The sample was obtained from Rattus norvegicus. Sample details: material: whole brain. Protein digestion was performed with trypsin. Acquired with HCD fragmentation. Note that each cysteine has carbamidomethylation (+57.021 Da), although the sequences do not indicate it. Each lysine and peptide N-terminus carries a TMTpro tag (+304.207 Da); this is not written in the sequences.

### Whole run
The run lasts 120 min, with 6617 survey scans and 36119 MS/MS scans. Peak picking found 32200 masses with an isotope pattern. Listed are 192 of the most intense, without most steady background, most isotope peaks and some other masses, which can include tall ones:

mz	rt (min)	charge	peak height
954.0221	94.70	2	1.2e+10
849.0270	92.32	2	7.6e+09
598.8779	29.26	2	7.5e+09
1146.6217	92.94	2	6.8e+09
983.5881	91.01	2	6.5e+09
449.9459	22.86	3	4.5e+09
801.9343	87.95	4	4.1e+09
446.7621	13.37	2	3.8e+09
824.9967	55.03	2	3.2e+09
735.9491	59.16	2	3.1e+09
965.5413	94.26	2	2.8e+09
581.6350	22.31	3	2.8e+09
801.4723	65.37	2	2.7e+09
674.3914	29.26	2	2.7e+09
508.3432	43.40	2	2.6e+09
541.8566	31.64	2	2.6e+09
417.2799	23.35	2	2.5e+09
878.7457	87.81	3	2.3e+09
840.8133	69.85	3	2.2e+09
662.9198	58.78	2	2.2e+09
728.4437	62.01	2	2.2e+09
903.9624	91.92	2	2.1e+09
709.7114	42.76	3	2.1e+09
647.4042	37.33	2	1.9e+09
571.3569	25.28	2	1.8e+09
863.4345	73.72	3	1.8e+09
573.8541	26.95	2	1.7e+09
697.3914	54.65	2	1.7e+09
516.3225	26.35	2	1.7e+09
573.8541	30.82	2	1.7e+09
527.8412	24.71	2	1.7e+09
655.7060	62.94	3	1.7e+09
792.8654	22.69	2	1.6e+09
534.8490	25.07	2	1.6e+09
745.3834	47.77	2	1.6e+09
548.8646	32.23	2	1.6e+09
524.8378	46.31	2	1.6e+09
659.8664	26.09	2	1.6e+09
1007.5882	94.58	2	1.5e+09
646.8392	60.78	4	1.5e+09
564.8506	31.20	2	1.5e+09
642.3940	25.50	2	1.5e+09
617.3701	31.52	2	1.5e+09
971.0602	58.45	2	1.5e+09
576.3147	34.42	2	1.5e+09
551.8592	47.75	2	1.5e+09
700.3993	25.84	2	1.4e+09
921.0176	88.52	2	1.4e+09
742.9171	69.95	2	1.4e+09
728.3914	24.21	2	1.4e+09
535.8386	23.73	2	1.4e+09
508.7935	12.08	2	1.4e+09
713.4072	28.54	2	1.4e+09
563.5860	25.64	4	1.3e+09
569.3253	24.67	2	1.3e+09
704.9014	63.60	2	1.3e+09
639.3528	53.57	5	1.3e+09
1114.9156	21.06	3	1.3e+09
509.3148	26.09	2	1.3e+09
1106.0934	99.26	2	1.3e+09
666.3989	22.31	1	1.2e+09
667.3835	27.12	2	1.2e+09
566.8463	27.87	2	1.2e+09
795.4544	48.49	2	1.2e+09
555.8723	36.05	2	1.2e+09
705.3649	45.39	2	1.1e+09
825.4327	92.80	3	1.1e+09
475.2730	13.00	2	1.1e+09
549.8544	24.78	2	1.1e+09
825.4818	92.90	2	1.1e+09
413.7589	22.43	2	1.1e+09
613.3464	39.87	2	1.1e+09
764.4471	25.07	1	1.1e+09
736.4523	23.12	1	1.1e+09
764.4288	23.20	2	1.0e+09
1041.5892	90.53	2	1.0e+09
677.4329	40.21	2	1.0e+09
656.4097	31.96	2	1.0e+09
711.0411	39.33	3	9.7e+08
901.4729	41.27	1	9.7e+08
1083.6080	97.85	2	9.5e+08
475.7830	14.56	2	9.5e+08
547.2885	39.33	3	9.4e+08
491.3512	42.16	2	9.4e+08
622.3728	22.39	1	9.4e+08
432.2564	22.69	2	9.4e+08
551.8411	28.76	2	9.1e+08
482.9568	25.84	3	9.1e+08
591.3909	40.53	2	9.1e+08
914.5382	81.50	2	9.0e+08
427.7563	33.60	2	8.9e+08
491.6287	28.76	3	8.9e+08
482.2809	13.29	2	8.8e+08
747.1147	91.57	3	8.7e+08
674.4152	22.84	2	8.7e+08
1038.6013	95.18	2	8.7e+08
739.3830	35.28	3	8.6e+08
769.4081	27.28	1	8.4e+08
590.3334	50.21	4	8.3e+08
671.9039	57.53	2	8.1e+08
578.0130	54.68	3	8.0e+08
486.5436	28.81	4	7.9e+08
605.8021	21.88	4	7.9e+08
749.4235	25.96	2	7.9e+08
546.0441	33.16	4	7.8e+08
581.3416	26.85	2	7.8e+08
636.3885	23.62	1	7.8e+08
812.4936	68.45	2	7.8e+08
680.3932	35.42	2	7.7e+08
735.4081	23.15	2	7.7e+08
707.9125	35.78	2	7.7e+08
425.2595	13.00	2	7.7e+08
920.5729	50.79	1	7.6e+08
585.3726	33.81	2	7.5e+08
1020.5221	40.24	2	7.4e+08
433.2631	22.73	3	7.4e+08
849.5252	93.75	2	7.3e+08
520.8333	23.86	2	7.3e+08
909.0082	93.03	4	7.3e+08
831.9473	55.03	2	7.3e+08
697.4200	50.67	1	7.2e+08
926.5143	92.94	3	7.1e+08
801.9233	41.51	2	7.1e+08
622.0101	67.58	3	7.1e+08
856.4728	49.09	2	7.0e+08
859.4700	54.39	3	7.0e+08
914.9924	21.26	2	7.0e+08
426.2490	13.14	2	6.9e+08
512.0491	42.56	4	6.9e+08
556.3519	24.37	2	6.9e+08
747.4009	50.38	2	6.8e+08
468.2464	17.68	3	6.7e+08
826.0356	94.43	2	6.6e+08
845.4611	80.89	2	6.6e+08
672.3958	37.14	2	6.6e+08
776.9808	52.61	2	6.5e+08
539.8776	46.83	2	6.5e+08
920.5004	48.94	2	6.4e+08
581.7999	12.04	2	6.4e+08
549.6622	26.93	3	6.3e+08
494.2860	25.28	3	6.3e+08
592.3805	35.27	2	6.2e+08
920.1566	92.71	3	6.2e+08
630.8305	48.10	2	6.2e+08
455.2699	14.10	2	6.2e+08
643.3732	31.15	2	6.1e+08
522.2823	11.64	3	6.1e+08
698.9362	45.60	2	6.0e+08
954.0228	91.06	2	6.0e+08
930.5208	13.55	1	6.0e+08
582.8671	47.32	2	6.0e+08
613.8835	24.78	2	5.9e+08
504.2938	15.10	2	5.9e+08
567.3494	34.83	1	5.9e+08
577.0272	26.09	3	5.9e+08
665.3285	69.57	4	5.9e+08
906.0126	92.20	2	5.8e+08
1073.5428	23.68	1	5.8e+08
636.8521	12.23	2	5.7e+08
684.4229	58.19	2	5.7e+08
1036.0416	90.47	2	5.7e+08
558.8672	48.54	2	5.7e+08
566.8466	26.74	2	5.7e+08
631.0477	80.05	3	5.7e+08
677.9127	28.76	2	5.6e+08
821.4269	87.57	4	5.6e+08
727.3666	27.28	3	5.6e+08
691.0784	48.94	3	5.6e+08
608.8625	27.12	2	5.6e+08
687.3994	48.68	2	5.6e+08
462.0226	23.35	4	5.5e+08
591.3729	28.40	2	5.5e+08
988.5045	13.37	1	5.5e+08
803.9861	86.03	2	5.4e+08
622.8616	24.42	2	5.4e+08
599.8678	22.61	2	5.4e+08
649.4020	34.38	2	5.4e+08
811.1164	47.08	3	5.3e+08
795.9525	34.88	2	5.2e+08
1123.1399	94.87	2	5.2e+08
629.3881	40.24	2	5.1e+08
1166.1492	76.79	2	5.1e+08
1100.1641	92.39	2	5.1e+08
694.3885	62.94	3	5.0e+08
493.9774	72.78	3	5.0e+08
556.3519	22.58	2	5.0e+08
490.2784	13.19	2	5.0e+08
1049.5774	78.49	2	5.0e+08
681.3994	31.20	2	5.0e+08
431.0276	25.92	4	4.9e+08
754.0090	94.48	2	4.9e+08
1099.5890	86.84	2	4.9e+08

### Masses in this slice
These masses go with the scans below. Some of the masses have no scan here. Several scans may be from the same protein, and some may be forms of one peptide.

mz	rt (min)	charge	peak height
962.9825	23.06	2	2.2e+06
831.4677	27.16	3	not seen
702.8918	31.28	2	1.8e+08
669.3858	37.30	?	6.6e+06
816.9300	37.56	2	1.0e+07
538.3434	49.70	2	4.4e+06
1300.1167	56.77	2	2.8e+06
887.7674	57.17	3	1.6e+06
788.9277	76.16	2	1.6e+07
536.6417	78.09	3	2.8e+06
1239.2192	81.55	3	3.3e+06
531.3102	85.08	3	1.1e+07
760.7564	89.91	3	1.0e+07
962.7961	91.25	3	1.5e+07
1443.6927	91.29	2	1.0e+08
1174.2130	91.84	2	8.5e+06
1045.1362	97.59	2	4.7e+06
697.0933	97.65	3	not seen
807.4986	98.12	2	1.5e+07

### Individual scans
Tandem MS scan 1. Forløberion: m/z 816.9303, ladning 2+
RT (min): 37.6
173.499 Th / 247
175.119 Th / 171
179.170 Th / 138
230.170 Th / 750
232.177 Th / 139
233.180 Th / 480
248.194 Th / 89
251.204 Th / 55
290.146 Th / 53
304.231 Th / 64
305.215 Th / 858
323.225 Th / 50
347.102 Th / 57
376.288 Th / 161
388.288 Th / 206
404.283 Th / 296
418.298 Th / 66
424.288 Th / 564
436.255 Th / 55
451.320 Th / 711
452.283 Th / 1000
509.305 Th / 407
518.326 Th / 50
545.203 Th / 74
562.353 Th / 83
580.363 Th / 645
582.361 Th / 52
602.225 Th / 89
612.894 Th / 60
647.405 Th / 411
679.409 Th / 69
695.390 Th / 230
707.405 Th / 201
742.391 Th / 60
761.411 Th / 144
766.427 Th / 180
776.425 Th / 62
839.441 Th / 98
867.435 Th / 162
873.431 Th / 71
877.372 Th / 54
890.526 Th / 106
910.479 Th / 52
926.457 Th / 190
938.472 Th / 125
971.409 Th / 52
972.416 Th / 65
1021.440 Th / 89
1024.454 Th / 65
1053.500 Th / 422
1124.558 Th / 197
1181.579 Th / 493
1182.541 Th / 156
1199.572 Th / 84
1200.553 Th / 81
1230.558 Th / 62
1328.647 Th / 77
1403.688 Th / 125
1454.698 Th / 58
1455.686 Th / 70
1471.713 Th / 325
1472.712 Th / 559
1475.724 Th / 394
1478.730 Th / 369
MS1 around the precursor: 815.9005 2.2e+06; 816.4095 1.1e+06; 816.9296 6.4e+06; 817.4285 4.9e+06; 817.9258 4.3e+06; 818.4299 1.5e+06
Plausible peptides:
1) FGPTCADEK, probability 99%
Peaks accounted for:
mz,ion
452.283,b(1)+
305.215,tag ion
451.320,y(1)+
580.363,y(2)+
424.288,a(1)+
1181.579,y(8)+
1053.500,b(7)+
509.305,b(2)+
695.390,y(3)+
707.405,b(4)+
1124.558,y(7)+
926.457,y(5)+
766.427,y(4)+
867.435,b(5)+
1182.541,b(8)+
938.472,b(6)+
839.441,a(5)+
562.353,y(2)-H2O+
545.203,internal PTCAD
679.409,a(4)+
347.102,internal CAD
910.479,a(6)+

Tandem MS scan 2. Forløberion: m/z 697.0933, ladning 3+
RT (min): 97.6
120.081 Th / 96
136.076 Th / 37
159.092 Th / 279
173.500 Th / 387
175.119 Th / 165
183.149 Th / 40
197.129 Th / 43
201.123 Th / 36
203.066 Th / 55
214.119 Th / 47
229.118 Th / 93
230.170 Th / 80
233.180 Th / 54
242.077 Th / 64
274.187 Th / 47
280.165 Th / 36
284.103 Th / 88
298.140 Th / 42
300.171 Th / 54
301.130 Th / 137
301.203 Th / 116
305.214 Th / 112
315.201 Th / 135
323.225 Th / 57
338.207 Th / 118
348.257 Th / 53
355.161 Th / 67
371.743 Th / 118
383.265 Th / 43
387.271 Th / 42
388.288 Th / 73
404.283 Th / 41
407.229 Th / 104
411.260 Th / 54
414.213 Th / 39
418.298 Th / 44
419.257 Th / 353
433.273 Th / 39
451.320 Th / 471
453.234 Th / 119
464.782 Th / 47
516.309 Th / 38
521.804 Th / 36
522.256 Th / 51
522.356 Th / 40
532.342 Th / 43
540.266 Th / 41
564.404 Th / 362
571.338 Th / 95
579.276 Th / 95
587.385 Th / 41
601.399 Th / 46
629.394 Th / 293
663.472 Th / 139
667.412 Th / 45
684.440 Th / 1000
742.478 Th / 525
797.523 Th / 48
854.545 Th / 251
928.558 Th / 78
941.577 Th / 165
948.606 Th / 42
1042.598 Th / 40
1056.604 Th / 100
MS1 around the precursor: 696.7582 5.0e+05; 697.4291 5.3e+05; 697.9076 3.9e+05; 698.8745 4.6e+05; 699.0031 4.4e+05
Plausible peptides:
1) NPILWNVADVVIK, probability 99%
Peaks accounted for:
mz,ion
742.478,b(4)+
451.320,y(1)+
564.404,y(2)+
419.257,b(1)+
629.394,b(3)+
159.092,imm. W
663.472,y(3)+
305.214,tag ion
928.558,b(5)+
601.399,a(3)+
948.606,y(6)+
1042.598,b(6)+
414.213,internal LWN
516.309,b(2)+

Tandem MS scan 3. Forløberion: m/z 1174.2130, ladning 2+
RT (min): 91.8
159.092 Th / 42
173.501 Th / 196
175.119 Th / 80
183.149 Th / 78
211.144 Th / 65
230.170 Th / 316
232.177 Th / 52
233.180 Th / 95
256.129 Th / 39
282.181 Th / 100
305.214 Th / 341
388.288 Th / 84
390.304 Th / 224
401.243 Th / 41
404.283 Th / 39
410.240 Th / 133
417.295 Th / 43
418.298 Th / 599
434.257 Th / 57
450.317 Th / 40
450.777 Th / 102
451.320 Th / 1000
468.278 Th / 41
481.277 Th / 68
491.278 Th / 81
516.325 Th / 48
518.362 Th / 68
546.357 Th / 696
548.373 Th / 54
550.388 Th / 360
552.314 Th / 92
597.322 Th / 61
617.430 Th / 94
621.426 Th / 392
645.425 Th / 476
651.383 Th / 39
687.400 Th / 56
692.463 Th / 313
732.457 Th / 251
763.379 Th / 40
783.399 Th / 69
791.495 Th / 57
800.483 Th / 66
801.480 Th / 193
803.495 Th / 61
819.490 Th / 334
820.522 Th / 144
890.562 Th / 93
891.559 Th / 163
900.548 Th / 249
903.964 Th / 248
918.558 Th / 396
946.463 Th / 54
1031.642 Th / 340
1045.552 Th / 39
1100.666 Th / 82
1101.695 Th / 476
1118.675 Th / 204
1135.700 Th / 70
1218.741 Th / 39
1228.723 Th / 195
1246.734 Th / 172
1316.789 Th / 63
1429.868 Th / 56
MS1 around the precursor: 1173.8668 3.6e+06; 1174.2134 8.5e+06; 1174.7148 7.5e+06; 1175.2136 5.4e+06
Plausible peptides:
1) LQVSSVLSQPLAQAAVK, probability 99%
Peaks accounted for:
mz,ion
451.320,y(1)+
546.357,b(2)+
418.298,b(1)+
1101.695,y(8)+
645.425,b(3)+
918.558,b(6)+
621.426,y(3)+
550.388,y(2)+
305.214,tag ion
1031.642,b(7)+
819.490,b(5)+
692.463,y(4)+
732.457,b(4)+
900.548,b(6)-H2O+
390.304,a(1)+
1118.675,b(8)+
1228.723,b(9)-H2O+
801.480,b(5)-H2O+
1246.734,b(9)+
891.559,y(6)+
820.522,y(5)+
410.240,internal QPLA
282.181,internal PLA
617.430,a(3)+
890.562,a(6)+
552.314,internal PLAQAA
1100.666,b(8)-H2O+
183.149,internal PL-CO
481.277,internal PLAQA
518.362,a(2)+
211.144,internal PL
1316.789,y(10)+
803.495,y(5)-NH3+
791.495,a(5)+
1429.868,y(11)+
1218.741,a(9)+

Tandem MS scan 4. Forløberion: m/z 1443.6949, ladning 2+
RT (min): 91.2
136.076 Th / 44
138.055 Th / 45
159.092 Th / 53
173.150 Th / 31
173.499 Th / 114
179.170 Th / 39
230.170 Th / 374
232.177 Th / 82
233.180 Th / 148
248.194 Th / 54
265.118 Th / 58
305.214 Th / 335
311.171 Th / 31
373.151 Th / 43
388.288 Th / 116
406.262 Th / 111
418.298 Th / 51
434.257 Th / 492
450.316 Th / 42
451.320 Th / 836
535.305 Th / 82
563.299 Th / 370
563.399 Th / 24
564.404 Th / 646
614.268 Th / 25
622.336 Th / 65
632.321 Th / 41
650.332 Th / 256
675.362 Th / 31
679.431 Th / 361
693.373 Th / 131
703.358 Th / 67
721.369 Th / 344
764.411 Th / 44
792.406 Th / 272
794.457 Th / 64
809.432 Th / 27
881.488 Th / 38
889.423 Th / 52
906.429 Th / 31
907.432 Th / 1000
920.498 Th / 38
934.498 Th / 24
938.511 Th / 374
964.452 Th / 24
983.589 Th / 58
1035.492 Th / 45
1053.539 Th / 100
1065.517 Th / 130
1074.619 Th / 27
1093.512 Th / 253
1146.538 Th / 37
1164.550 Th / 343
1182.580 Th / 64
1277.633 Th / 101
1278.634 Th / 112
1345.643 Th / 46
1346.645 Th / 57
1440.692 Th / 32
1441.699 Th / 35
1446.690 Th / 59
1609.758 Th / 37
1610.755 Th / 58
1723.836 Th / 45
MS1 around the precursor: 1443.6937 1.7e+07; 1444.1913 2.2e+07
Plausible peptides:
1) EESAADWALYTYEDGSDDLK, probability 99%
Peaks accounted for:
mz,ion
907.432,b(6)+
451.320,y(1)+
564.404,y(2)+
434.257,b(1)+
938.511,y(6)+
563.299,b(2)+
679.431,y(3)+
721.369,b(4)+
1164.550,b(8)+
305.214,tag ion
792.406,b(5)+
650.332,b(3)+
1093.512,b(7)+
693.373,a(4)+
1065.517,a(7)+
1278.634,b(9)+ iso1
406.262,a(1)+
1277.633,b(9)+
1053.539,y(7)+
535.305,a(2)+
703.358,b(4)-H2O+
622.336,a(3)+
1182.580,y(8)+
794.457,y(4)+
1446.690,y(10)+
265.118,internal YT
1610.755,y(11)+ iso1
1346.645,y(9)+ iso1
159.092,imm. W
889.423,b(6)-H2O+
1345.643,y(9)+
764.411,a(5)+
136.076,imm. Y
373.151,internal ADW
632.321,b(3)-H2O+
920.498,y(6)-H2O+
881.488,y(5)+
1146.538,b(8)-H2O+
1609.758,y(11)+
1441.699,b(10)+ iso1
1440.692,b(10)+

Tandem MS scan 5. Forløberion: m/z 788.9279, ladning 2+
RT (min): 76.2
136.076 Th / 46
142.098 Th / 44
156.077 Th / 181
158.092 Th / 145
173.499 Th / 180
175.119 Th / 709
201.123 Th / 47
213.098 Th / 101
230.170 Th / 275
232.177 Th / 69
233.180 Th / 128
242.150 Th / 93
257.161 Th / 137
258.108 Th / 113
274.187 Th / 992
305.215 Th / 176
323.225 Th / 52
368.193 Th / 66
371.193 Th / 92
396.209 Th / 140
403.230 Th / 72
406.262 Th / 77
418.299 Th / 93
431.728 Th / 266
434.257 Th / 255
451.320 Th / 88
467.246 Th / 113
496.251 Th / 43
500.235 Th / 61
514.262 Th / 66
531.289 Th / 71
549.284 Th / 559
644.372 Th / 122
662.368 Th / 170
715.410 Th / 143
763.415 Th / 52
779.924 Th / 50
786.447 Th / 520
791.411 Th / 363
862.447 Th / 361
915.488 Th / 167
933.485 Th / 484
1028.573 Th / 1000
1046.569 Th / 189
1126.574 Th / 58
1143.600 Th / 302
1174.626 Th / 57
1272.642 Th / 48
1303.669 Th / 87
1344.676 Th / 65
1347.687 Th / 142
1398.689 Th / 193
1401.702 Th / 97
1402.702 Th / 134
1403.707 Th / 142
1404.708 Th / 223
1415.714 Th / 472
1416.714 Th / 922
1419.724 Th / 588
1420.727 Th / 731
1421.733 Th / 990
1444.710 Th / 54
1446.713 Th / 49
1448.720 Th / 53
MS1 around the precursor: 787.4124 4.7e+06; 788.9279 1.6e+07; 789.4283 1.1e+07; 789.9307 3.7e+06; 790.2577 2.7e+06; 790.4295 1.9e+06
Plausible peptides:
1) EDLEAALQEVR, probability 99%
Peaks accounted for:
mz,ion
1028.573,y(9)+
274.187,y(2)+
175.119,y(1)+
549.284,b(2)+
786.447,y(7)+
933.485,b(6)+
791.411,b(4)+
862.447,b(5)+
1143.600,y(10)+
434.257,b(1)+
1046.569,b(7)+
305.215,tag ion
662.368,b(3)+
915.488,y(8)+
158.092,y(1)-NH3+
715.410,y(6)+
257.161,y(2)-NH3+
644.372,y(5)+
258.108,internal QE
242.150,internal LQ
371.193,internal LQE
1303.669,b(9)+
406.262,a(1)+
403.230,y(3)+
531.289,y(4)+
514.262,y(4)-NH3+
1126.574,y(10)-NH3+
1174.626,b(8)+
763.415,a(4)+
779.924,precursor-H2O++

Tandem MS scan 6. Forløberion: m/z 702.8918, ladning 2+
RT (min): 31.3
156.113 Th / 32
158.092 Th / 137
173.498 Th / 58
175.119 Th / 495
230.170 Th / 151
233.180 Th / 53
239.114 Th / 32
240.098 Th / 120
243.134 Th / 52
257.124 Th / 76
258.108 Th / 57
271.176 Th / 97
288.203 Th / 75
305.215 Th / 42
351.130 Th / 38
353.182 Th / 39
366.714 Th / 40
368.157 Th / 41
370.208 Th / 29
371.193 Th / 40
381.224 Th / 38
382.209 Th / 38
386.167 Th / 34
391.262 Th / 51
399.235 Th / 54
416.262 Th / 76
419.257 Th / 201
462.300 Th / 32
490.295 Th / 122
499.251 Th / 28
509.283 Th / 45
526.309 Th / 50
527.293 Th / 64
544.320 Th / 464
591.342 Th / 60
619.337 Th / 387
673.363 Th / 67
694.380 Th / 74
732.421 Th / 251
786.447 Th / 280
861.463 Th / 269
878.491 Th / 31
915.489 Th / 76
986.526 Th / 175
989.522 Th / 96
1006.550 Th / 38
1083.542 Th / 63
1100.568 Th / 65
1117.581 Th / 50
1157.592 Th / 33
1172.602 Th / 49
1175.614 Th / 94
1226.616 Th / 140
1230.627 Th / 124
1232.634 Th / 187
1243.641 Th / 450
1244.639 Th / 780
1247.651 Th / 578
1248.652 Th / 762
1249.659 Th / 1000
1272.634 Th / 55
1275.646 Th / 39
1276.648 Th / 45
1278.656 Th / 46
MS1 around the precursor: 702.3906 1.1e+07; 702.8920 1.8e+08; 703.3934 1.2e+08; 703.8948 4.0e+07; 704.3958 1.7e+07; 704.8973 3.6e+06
Plausible peptides:
1) NAELEQQLR, probability 99%
Peaks accounted for:
mz,ion
175.119,y(1)+
544.320,y(4)+
619.337,b(3)+
786.447,y(6)+
861.463,b(5)+
732.421,b(4)+
419.257,b(1)+
986.526,y(8)+
158.092,y(1)-NH3+
490.295,b(2)+
271.176,y(2)-NH3+
989.522,b(6)+
915.489,y(7)+
416.262,y(3)+
288.203,y(2)+
694.380,precursor-NH3++
673.363,y(5)+
527.293,y(4)-NH3+
591.342,a(3)+
399.235,y(3)-NH3+
391.262,a(1)+
1117.581,b(7)+
526.309,y(4)-H2O+
305.215,tag ion
368.157,internal EQQ-H2O
371.193,internal LEQ
353.182,internal LEQ-H2O
386.167,internal EQQ
462.300,a(2)+
370.208,internal QQL
499.251,internal LEQQ

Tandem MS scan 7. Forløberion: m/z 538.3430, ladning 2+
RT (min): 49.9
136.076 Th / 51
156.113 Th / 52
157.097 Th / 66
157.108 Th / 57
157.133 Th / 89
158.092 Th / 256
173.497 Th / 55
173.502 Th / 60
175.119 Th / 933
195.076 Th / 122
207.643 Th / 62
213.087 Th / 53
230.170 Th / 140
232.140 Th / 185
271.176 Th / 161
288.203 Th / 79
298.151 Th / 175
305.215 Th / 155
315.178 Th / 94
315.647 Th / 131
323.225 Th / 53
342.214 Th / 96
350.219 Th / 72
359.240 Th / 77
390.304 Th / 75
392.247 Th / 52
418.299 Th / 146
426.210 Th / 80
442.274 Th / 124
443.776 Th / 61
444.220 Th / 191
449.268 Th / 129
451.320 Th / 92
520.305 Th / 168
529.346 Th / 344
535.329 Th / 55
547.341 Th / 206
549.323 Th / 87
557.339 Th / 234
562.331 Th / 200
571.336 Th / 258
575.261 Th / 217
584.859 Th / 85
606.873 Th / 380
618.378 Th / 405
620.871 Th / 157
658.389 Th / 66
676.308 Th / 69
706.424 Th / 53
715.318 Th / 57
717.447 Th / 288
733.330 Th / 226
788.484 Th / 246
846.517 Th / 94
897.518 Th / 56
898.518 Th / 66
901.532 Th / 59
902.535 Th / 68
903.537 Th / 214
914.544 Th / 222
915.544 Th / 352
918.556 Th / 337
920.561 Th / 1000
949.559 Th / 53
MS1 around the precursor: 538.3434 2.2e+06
Plausible peptides:
1) LEAVALR, probability 99%
Peaks accounted for:
mz,ion
175.119,y(1)+
618.378,b(3)+
529.346,y(5)+
717.447,b(4)+
158.092,y(1)-NH3+
788.484,b(5)+
547.341,b(2)+
271.176,y(2)-NH3+
305.215,tag ion
418.299,b(1)+
342.214,y(3)-NH3+
288.203,y(2)+
359.240,y(3)+
390.304,a(1)+
658.389,y(6)+
157.108,y(1)-H2O+

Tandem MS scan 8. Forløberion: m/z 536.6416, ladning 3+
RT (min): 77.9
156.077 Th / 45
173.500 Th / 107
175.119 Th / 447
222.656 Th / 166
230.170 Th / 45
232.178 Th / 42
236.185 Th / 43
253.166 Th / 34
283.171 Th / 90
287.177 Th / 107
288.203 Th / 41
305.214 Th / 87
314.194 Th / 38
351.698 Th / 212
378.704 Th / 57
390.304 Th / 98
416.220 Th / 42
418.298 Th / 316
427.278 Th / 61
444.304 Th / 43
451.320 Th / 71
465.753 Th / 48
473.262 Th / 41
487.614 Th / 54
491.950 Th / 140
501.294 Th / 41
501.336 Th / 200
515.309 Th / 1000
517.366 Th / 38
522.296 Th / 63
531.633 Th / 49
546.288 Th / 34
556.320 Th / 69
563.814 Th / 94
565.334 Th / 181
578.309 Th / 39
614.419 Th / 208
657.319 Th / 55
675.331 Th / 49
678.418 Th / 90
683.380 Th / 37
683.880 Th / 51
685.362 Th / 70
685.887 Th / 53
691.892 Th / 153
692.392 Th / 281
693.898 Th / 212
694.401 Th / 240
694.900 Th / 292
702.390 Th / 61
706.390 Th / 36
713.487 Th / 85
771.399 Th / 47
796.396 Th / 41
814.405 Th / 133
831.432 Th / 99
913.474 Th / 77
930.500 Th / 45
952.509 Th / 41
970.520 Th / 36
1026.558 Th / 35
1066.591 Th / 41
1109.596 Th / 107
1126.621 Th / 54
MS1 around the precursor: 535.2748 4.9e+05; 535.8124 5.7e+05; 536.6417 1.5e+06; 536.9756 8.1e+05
Plausible peptides:
1) LM[Oxidation]LVEEELRR, probability 99%
Peaks accounted for:
mz,ion
515.309,precursor-CH4SO+++
175.119,y(1)+
418.298,b(1)+
351.698,y(5)++
614.419,b(3)-CH4SO+
501.336,b(2)-CH4SO+
565.334,b(2)+
222.656,y(3)++
814.405,y(6)-NH3+
287.177,y(4)++
831.432,y(6)+
390.304,a(1)+
678.418,b(3)+
305.214,tag ion
713.487,b(4)-CH4SO+
913.474,y(7)-NH3+
685.362,y(5)-NH3+
556.320,y(4)-NH3+
522.296,y(8)++
702.390,y(5)+
427.278,y(3)-NH3+
1126.621,y(9)-CH4SO+
465.753,y(7)++
930.500,y(7)+
444.304,y(3)+
416.220,y(6)++
314.194,y(2)-NH3+
1026.558,y(8)-NH3+

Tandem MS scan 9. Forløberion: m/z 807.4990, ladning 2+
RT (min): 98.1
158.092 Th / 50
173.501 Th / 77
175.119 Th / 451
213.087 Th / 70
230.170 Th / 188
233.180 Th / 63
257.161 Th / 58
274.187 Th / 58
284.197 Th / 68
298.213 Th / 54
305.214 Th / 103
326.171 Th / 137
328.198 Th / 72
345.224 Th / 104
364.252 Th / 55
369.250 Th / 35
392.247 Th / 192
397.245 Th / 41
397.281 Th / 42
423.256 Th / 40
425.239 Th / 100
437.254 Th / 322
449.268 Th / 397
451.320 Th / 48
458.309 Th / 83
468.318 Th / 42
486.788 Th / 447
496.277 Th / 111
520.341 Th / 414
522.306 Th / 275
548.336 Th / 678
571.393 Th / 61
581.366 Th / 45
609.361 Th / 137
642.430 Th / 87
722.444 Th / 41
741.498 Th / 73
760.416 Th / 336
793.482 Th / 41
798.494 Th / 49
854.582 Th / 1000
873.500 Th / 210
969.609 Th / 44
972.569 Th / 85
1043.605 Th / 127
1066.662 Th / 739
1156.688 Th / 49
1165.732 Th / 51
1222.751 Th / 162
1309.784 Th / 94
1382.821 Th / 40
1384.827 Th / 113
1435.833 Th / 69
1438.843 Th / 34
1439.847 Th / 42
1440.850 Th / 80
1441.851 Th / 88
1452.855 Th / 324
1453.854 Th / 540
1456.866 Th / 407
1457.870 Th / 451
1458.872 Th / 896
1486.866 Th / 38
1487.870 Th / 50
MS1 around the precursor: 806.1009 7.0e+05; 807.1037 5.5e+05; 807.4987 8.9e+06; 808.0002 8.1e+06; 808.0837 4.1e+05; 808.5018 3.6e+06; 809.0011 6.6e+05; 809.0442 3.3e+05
Plausible peptides:
1) SGVPDLVALLAVR, probability 99%
Peaks accounted for:
mz,ion
854.582,y(8)+
1066.662,y(10)+
548.336,b(3)+
175.119,y(1)+
520.341,a(3)+
449.268,b(2)+
760.416,b(5)+
873.500,b(6)+
392.247,b(1)+
1222.751,y(12)+
609.361,internal PDLVAL
326.171,internal PDL
1043.605,b(8)+
496.277,internal PDLVA
345.224,y(3)+
305.214,tag ion
425.239,internal VPDL
642.430,y(6)+
972.569,b(7)+
458.309,y(4)+
741.498,y(7)+
328.198,y(3)-NH3+
213.087,internal PD
284.197,internal LVA
571.393,y(5)+
257.161,y(2)-NH3+
274.187,y(2)+
364.252,a(1)+
298.213,internal ALL
1165.732,y(11)+
158.092,y(1)-NH3+
798.494,precursor-H2O++
1156.688,b(9)+
969.609,y(9)+
397.281,internal LVAL
369.250,internal ALLA

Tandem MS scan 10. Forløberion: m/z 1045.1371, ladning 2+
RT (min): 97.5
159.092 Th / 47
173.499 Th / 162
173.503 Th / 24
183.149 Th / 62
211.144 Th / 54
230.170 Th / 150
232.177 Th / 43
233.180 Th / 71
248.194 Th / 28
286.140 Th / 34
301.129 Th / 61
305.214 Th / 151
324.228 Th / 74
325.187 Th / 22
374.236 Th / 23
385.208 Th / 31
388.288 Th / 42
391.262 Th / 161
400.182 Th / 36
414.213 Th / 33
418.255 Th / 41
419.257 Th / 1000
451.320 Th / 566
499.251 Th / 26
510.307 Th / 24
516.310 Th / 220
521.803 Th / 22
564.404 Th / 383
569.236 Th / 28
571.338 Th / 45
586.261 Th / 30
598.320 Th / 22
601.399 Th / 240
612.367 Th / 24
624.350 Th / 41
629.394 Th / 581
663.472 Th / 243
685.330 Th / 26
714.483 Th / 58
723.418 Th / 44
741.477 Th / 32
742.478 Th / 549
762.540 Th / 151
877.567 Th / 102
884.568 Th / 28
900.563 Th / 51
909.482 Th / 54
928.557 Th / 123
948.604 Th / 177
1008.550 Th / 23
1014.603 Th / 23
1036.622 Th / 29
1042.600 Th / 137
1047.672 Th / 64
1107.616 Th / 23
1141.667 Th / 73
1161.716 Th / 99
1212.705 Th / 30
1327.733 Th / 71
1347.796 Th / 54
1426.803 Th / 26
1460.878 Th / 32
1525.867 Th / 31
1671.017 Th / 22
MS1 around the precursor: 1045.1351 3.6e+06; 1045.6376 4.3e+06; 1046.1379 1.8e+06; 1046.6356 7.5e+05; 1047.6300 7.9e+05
The same neutral mass as scan 2, at another charge and at about the same time. Recurring here: scan 2's b(3)+, b(4)+, b(5)+, b(6)+, y(1)+, y(2)+, y(3)+ and y(6)+.
Plausible peptides:
1) NPILWNVADVVIK, probability 99%
Peaks accounted for:
mz,ion
419.257,b(1)+
629.394,b(3)+
451.320,y(1)+
742.478,b(4)+
564.404,y(2)+
663.472,y(3)+
601.399,a(3)+
516.310,b(2)+
948.604,y(6)+
391.262,a(1)+
762.540,y(4)+
305.214,tag ion
1042.600,b(6)+
928.557,b(5)+
877.567,y(5)+
1161.716,y(8)+
324.228,internal PIL
1141.667,b(7)+
1327.733,b(9)+
1047.672,y(7)+
183.149,internal PI-CO
301.129,internal WN
714.483,a(4)+
211.144,internal PI
1347.796,y(9)+
900.563,a(5)+
159.092,imm. W
723.418,internal PILWNV
624.350,internal PILWN
400.182,internal NVAD
286.140,internal VAD
414.213,internal LWN
1460.878,y(10)+
1525.867,b(11)+
385.208,internal VADV
1212.705,b(8)+
1036.622,precursor-NH3++
1426.803,b(10)+
510.307,internal PILW
612.367,b(3)-NH3+
1014.603,a(6)+
1671.017,y(12)+

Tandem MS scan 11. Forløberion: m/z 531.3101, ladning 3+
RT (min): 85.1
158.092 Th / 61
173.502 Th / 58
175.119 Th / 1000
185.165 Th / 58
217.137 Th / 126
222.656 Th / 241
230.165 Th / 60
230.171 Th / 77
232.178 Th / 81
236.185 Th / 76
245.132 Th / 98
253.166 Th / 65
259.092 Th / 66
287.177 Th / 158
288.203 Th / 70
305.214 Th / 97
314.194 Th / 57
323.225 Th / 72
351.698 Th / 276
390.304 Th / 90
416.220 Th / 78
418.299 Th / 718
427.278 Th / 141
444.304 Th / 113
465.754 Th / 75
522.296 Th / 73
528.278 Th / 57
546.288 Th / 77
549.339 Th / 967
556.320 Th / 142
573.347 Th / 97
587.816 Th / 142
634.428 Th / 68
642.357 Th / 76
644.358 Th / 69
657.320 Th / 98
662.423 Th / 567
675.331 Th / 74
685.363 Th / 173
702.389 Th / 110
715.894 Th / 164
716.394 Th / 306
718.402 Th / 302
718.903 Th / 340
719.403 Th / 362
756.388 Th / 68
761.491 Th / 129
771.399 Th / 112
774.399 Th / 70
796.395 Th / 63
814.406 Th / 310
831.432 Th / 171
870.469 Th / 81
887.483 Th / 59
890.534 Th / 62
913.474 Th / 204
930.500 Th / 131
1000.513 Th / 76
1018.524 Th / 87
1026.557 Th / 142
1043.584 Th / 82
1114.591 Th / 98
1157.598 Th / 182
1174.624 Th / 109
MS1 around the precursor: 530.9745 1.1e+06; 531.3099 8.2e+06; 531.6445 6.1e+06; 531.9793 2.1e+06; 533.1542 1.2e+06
Compared with scan 8, this peptide measures about 15.99 Da lighter. Recurring here: scan 8's y(4)++, y(5)+, y(5)++, y(6)+, y(6)++, y(7)+, y(7)++ and y(8)++. Shifted by that mass: scan 8's b(2)+ to 549.339, b(3)+ to 662.423.
Plausible peptides:
1) LMLVEEELRR, probability 99%
Peaks accounted for:
mz,ion
175.119,y(1)+
549.339,b(2)+
418.299,b(1)+
662.423,b(3)+
814.406,y(6)-NH3+
351.698,y(5)++
222.656,y(3)++
913.474,y(7)-NH3+
1157.598,y(9)-NH3+
685.363,y(5)-NH3+
831.432,y(6)+
287.177,y(4)++
587.816,y(9)++
556.320,y(4)-NH3+
1026.557,y(8)-NH3+
427.278,y(3)-NH3+
930.500,y(7)+
761.491,b(4)+
217.137,internal ML-CO
444.304,y(3)+
702.389,y(5)+
1174.624,y(9)+
245.132,internal ML
573.347,y(4)+
305.214,tag ion
390.304,a(1)+
1043.584,y(8)+
416.220,y(6)++
465.754,y(7)++
522.296,y(8)++
634.428,a(3)+
259.092,internal EE
890.534,b(5)+
158.092,y(1)-NH3+
314.194,y(2)-NH3+
528.278,internal EELR

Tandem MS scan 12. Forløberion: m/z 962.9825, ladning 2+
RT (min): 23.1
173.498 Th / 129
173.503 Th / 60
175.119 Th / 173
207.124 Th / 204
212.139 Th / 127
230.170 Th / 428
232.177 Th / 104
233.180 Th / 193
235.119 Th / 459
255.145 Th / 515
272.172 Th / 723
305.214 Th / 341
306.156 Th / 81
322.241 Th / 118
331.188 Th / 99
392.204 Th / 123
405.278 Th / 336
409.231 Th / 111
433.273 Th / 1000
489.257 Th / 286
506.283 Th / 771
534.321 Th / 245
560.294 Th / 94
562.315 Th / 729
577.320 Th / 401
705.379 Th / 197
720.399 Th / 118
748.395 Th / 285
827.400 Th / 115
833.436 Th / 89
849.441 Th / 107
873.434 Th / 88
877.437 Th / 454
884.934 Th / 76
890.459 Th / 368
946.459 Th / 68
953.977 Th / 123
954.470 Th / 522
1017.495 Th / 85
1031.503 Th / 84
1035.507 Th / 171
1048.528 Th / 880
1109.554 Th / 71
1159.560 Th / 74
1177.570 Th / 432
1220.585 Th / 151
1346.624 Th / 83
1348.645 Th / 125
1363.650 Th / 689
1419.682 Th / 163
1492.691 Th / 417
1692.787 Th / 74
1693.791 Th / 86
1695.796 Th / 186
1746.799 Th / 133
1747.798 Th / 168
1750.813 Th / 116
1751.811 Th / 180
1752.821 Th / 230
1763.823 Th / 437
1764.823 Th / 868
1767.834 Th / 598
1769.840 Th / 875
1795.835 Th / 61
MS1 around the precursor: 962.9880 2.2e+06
Plausible peptides:
1) QEWESAGQQAPHPR, probability 99%
Peaks accounted for:
mz,ion
433.273,b(1)+
1048.528,y(10)+
506.283,y(4)+
562.315,b(2)+
272.172,y(2)+
1363.650,y(12)+
954.470,precursor-NH3++
255.145,y(2)-NH3+
235.119,internal PH
877.437,b(4)+
1177.570,y(11)+
1492.691,y(13)+
577.320,y(5)+
890.459,y(8)+
305.214,tag ion
405.278,a(1)+
489.257,y(4)-NH3+
748.395,b(3)+
534.321,a(2)+
207.124,internal PH-CO
705.379,y(6)+
175.119,y(1)+
1035.507,b(6)+
1419.682,b(10)+
1220.585,b(8)+
1348.645,b(9)+
392.204,y(3)-NH3+
953.977,precursor-H2O++
720.399,a(3)+
827.400,b(12)++
409.231,y(3)+
849.441,a(4)+
560.294,y(5)-NH3+
833.436,y(7)+
873.434,y(8)-NH3+
1017.495,b(6)-H2O+
1031.503,y(10)-NH3+
1346.624,y(12)-NH3+
306.156,internal APH
1159.560,y(11)-H2O+
946.459,b(5)-H2O+

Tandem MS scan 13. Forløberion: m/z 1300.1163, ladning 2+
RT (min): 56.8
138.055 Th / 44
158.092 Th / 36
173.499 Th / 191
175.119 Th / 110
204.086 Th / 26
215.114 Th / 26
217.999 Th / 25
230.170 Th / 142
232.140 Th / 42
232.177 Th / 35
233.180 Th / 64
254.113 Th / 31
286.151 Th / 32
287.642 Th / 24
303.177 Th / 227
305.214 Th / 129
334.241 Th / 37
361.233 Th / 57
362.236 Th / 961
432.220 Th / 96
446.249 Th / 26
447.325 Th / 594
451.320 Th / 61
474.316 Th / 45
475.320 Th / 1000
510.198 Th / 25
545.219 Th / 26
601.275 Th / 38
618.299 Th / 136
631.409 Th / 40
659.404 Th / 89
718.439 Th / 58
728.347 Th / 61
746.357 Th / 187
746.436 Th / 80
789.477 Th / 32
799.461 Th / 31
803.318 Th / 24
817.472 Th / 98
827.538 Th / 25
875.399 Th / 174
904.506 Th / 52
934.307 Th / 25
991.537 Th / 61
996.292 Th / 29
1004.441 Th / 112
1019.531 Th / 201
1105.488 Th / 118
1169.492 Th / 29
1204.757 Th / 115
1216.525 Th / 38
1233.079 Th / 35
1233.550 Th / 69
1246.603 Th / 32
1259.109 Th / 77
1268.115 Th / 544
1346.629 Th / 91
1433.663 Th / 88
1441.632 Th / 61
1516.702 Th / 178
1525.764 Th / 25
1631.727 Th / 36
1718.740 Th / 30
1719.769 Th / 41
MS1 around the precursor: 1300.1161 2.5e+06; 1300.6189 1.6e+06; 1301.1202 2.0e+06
Plausible peptides:
1) GLPSSASDM[Oxidation]SLQTEEQWEAGR, probability 99%
Peaks accounted for:
mz,ion
475.320,b(2)+
362.236,b(1)+
447.325,a(2)+
1268.115,precursor-CH4SO++
303.177,y(3)+
1019.531,b(8)+
746.357,y(6)+
1516.702,y(13)-CH4SO+
875.399,y(7)+
618.299,y(5)+
305.214,tag ion
1105.488,y(9)+
1004.441,y(8)+
175.119,y(1)+
817.472,b(6)+
432.220,y(4)+
1346.629,y(11)+
659.404,b(4)+
1433.663,y(12)+
746.436,b(5)+
1233.550,y(10)+
728.347,y(6)-H2O+
991.537,a(8)+
718.439,a(5)+
904.506,b(7)+
232.140,y(2)+
631.409,a(4)+
1216.525,y(10)-NH3+
601.275,y(5)-NH3+
334.241,a(1)+
1631.727,y(14)-CH4SO+
158.092,y(1)-NH3+
286.151,y(3)-NH3+
789.477,a(6)+
799.461,b(6)-H2O+
545.219,internal PSSASD
215.114,y(2)-NH3+

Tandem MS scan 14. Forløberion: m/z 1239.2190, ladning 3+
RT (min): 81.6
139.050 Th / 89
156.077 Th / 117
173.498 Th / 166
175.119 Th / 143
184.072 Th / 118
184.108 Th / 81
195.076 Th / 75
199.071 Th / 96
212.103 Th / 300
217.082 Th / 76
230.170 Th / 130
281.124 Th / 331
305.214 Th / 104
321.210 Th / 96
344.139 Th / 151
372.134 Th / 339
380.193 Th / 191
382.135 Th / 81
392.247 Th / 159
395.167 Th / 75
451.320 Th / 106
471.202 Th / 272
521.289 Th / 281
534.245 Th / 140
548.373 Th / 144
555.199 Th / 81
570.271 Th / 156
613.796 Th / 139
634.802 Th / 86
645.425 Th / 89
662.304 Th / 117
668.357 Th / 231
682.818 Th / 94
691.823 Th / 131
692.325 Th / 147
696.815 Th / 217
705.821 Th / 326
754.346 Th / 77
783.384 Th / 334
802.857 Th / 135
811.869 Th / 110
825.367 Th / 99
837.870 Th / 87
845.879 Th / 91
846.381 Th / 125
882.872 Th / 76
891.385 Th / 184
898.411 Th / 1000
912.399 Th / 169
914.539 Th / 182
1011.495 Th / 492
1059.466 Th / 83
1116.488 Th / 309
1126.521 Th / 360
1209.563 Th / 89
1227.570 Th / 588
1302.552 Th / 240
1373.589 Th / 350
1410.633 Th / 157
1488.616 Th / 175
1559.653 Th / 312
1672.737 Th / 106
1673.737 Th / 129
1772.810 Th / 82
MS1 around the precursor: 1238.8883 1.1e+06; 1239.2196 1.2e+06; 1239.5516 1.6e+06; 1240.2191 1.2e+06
Plausible peptides:
1) SEFDDIDM[Oxidation]SNPNCVVIADAGEGFSYQNMNR, probability 99%
Peaks accounted for:
mz,ion
898.411,b(5)+
1011.495,b(6)+
1126.521,b(7)+
1373.589,y(12)+
372.134,internal PNC
783.384,b(4)+
1559.653,y(14)+
1116.488,y(9)+
212.103,internal NP
521.289,b(2)+
471.202,internal PNCV
1302.552,y(11)+
668.357,b(3)+
1488.616,y(13)+
912.399,y(7)+
392.247,b(1)+
1410.633,b(10)-CH4SO+
570.271,internal PNCVV
175.119,y(1)+
534.245,y(4)+
1673.737,y(15)+ iso1
662.304,y(5)+
1672.737,y(15)+
305.214,tag ion
825.367,y(6)+
1209.563,b(8)-CH4SO+
1059.466,y(8)+
184.108,internal NP-CO

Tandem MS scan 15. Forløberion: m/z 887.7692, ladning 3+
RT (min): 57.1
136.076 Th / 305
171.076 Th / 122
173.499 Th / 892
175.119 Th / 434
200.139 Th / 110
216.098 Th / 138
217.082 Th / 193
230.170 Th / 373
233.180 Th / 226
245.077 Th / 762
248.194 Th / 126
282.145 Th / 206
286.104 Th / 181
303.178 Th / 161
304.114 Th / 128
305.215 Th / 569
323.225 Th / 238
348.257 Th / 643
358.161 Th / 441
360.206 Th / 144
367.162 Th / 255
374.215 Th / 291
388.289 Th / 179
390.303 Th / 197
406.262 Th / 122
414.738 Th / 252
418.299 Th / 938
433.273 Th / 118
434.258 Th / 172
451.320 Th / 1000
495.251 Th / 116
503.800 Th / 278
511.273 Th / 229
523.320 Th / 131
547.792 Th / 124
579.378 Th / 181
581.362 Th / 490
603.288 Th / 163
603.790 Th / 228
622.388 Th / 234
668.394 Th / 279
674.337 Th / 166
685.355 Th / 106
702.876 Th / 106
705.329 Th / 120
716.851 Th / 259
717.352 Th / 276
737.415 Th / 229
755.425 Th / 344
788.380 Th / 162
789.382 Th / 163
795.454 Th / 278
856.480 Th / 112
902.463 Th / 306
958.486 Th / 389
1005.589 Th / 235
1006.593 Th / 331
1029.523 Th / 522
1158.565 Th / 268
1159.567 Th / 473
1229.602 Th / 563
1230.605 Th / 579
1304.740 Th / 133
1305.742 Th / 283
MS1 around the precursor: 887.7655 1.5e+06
Plausible peptides:
1) LYSSM[Oxidation]SDTNLAEAGLNYHAQR, probability 99%
Peaks accounted for:
mz,ion
418.299,b(1)+
1230.605,y(11)+ iso1
305.215,tag ion
1229.602,y(11)+
1029.523,y(9)+
581.362,b(2)+
175.119,y(1)+
958.486,y(8)+
755.425,b(4)+
902.463,b(5)+
136.076,imm. Y
374.215,y(3)+
668.394,b(3)+
1158.565,y(10)+
737.415,b(4)-H2O+
511.273,y(4)+
390.303,a(1)+
286.104,internal SDT-H2O
674.337,y(5)+
789.382,y(6)+ iso1
788.380,y(6)+
303.178,y(2)+
304.114,internal SDT

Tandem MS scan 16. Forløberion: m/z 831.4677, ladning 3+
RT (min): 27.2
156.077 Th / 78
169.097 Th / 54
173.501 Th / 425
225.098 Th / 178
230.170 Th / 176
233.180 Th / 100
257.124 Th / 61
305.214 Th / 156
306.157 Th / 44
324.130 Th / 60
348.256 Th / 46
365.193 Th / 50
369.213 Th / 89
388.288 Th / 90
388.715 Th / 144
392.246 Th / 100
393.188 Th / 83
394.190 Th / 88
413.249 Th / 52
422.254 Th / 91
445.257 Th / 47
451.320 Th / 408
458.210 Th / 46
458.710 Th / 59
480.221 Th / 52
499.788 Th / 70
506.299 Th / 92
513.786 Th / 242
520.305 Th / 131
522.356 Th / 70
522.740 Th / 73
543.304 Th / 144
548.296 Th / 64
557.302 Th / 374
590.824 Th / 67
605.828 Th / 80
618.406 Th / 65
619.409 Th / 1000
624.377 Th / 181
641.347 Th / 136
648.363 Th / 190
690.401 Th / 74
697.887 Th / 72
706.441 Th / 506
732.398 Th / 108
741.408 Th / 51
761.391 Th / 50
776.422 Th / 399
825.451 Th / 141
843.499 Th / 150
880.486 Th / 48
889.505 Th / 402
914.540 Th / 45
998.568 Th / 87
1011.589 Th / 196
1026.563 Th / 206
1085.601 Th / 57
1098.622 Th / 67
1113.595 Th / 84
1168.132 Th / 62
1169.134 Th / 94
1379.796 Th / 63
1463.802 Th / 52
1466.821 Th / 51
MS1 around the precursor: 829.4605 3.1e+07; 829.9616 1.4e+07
Plausible peptides:
1) SQQQLHSPALSPAHSPAK, probability 99%
Peaks accounted for:
mz,ion
619.409,y(3)+
706.441,y(4)+
451.320,y(1)+
889.505,b(5)+
776.422,b(4)+
557.302,b(7)++
513.786,b(6)++
1026.563,b(6)+
1011.589,y(7)+
648.363,b(3)+
225.098,internal HS
305.214,tag ion
843.499,y(5)+
825.451,b(13)++
641.347,b(9)++
520.305,b(2)+
732.398,b(11)-H2O++
392.246,b(1)+
506.299,y(7)++
422.254,y(5)++
369.213,internal SPAL
998.568,a(6)+
1113.595,b(7)+
393.188,internal HSPA
605.828,b(8)++
690.401,y(11)++
697.887,b(10)++
522.356,y(2)+
1098.622,y(8)+
548.296,b(7)-H2O++
1379.796,y(11)+
257.124,internal QQ
1085.601,a(7)+
169.097,internal PA
413.249,y(5)-H2O++
1463.802,b(11)-H2O+
1466.821,y(12)+
741.408,b(11)++
914.540,y(6)+
306.157,internal PAH

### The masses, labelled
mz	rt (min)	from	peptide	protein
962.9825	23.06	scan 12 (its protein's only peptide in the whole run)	QEWESAGQQAPHPR	Dbnl (rests on one peptide)
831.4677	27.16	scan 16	SQQQLHSPALSPAHSPAK	Bsn
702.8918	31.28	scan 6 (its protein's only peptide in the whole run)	NAELEQQLR	Homer3 (rests on one peptide)
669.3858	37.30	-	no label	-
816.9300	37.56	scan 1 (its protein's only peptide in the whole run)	FGPTCADEK	Agrn (rests on one peptide)
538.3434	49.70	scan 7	LEAVALR	Snx30
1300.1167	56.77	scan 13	GLPSSASDM[Oxidation]SLQTEEQWEAGR	Bsn
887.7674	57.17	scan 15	LYSSM[Oxidation]SDTNLAEAGLNYHAQR	Bsn
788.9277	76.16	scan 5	EDLEAALQEVR	Ctnna3
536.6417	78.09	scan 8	LM[Oxidation]LVEEELRR	Syngap1
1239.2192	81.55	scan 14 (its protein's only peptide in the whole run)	SEFDDIDM[Oxidation]SNPNCVVIADAGEGFSYQNMNR	Lhpp (rests on one peptide)
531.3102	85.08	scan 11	LMLVEEELRR	Syngap1
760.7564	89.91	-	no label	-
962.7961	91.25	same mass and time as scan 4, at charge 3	EESAADWALYTYEDGSDDLK	Dbn1
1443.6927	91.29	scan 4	EESAADWALYTYEDGSDDLK	Dbn1
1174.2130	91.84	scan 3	LQVSSVLSQPLAQAAVK	Rpn2
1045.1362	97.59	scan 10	NPILWNVADVVIK	Rpn2
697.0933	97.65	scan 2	NPILWNVADVVIK	Rpn2
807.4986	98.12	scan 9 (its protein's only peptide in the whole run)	SGVPDLVALLAVR	Pnma8b (rests on one peptide)

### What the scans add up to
- Scans 2, 3 and 10: 2 peptides of Dolichyl-diphosphooligosaccharide--protein glycosyltransferase subunit 2 (Rpn2, P25235). These scans cover residues 290-306 and 492-504 of its 631 residues.
- Scans 13, 15 and 16: 3 peptides of Protein bassoon (Bsn, O88778). These scans cover residues 235-252, 1973-1993 and 2524-2544 of its 3938 residues.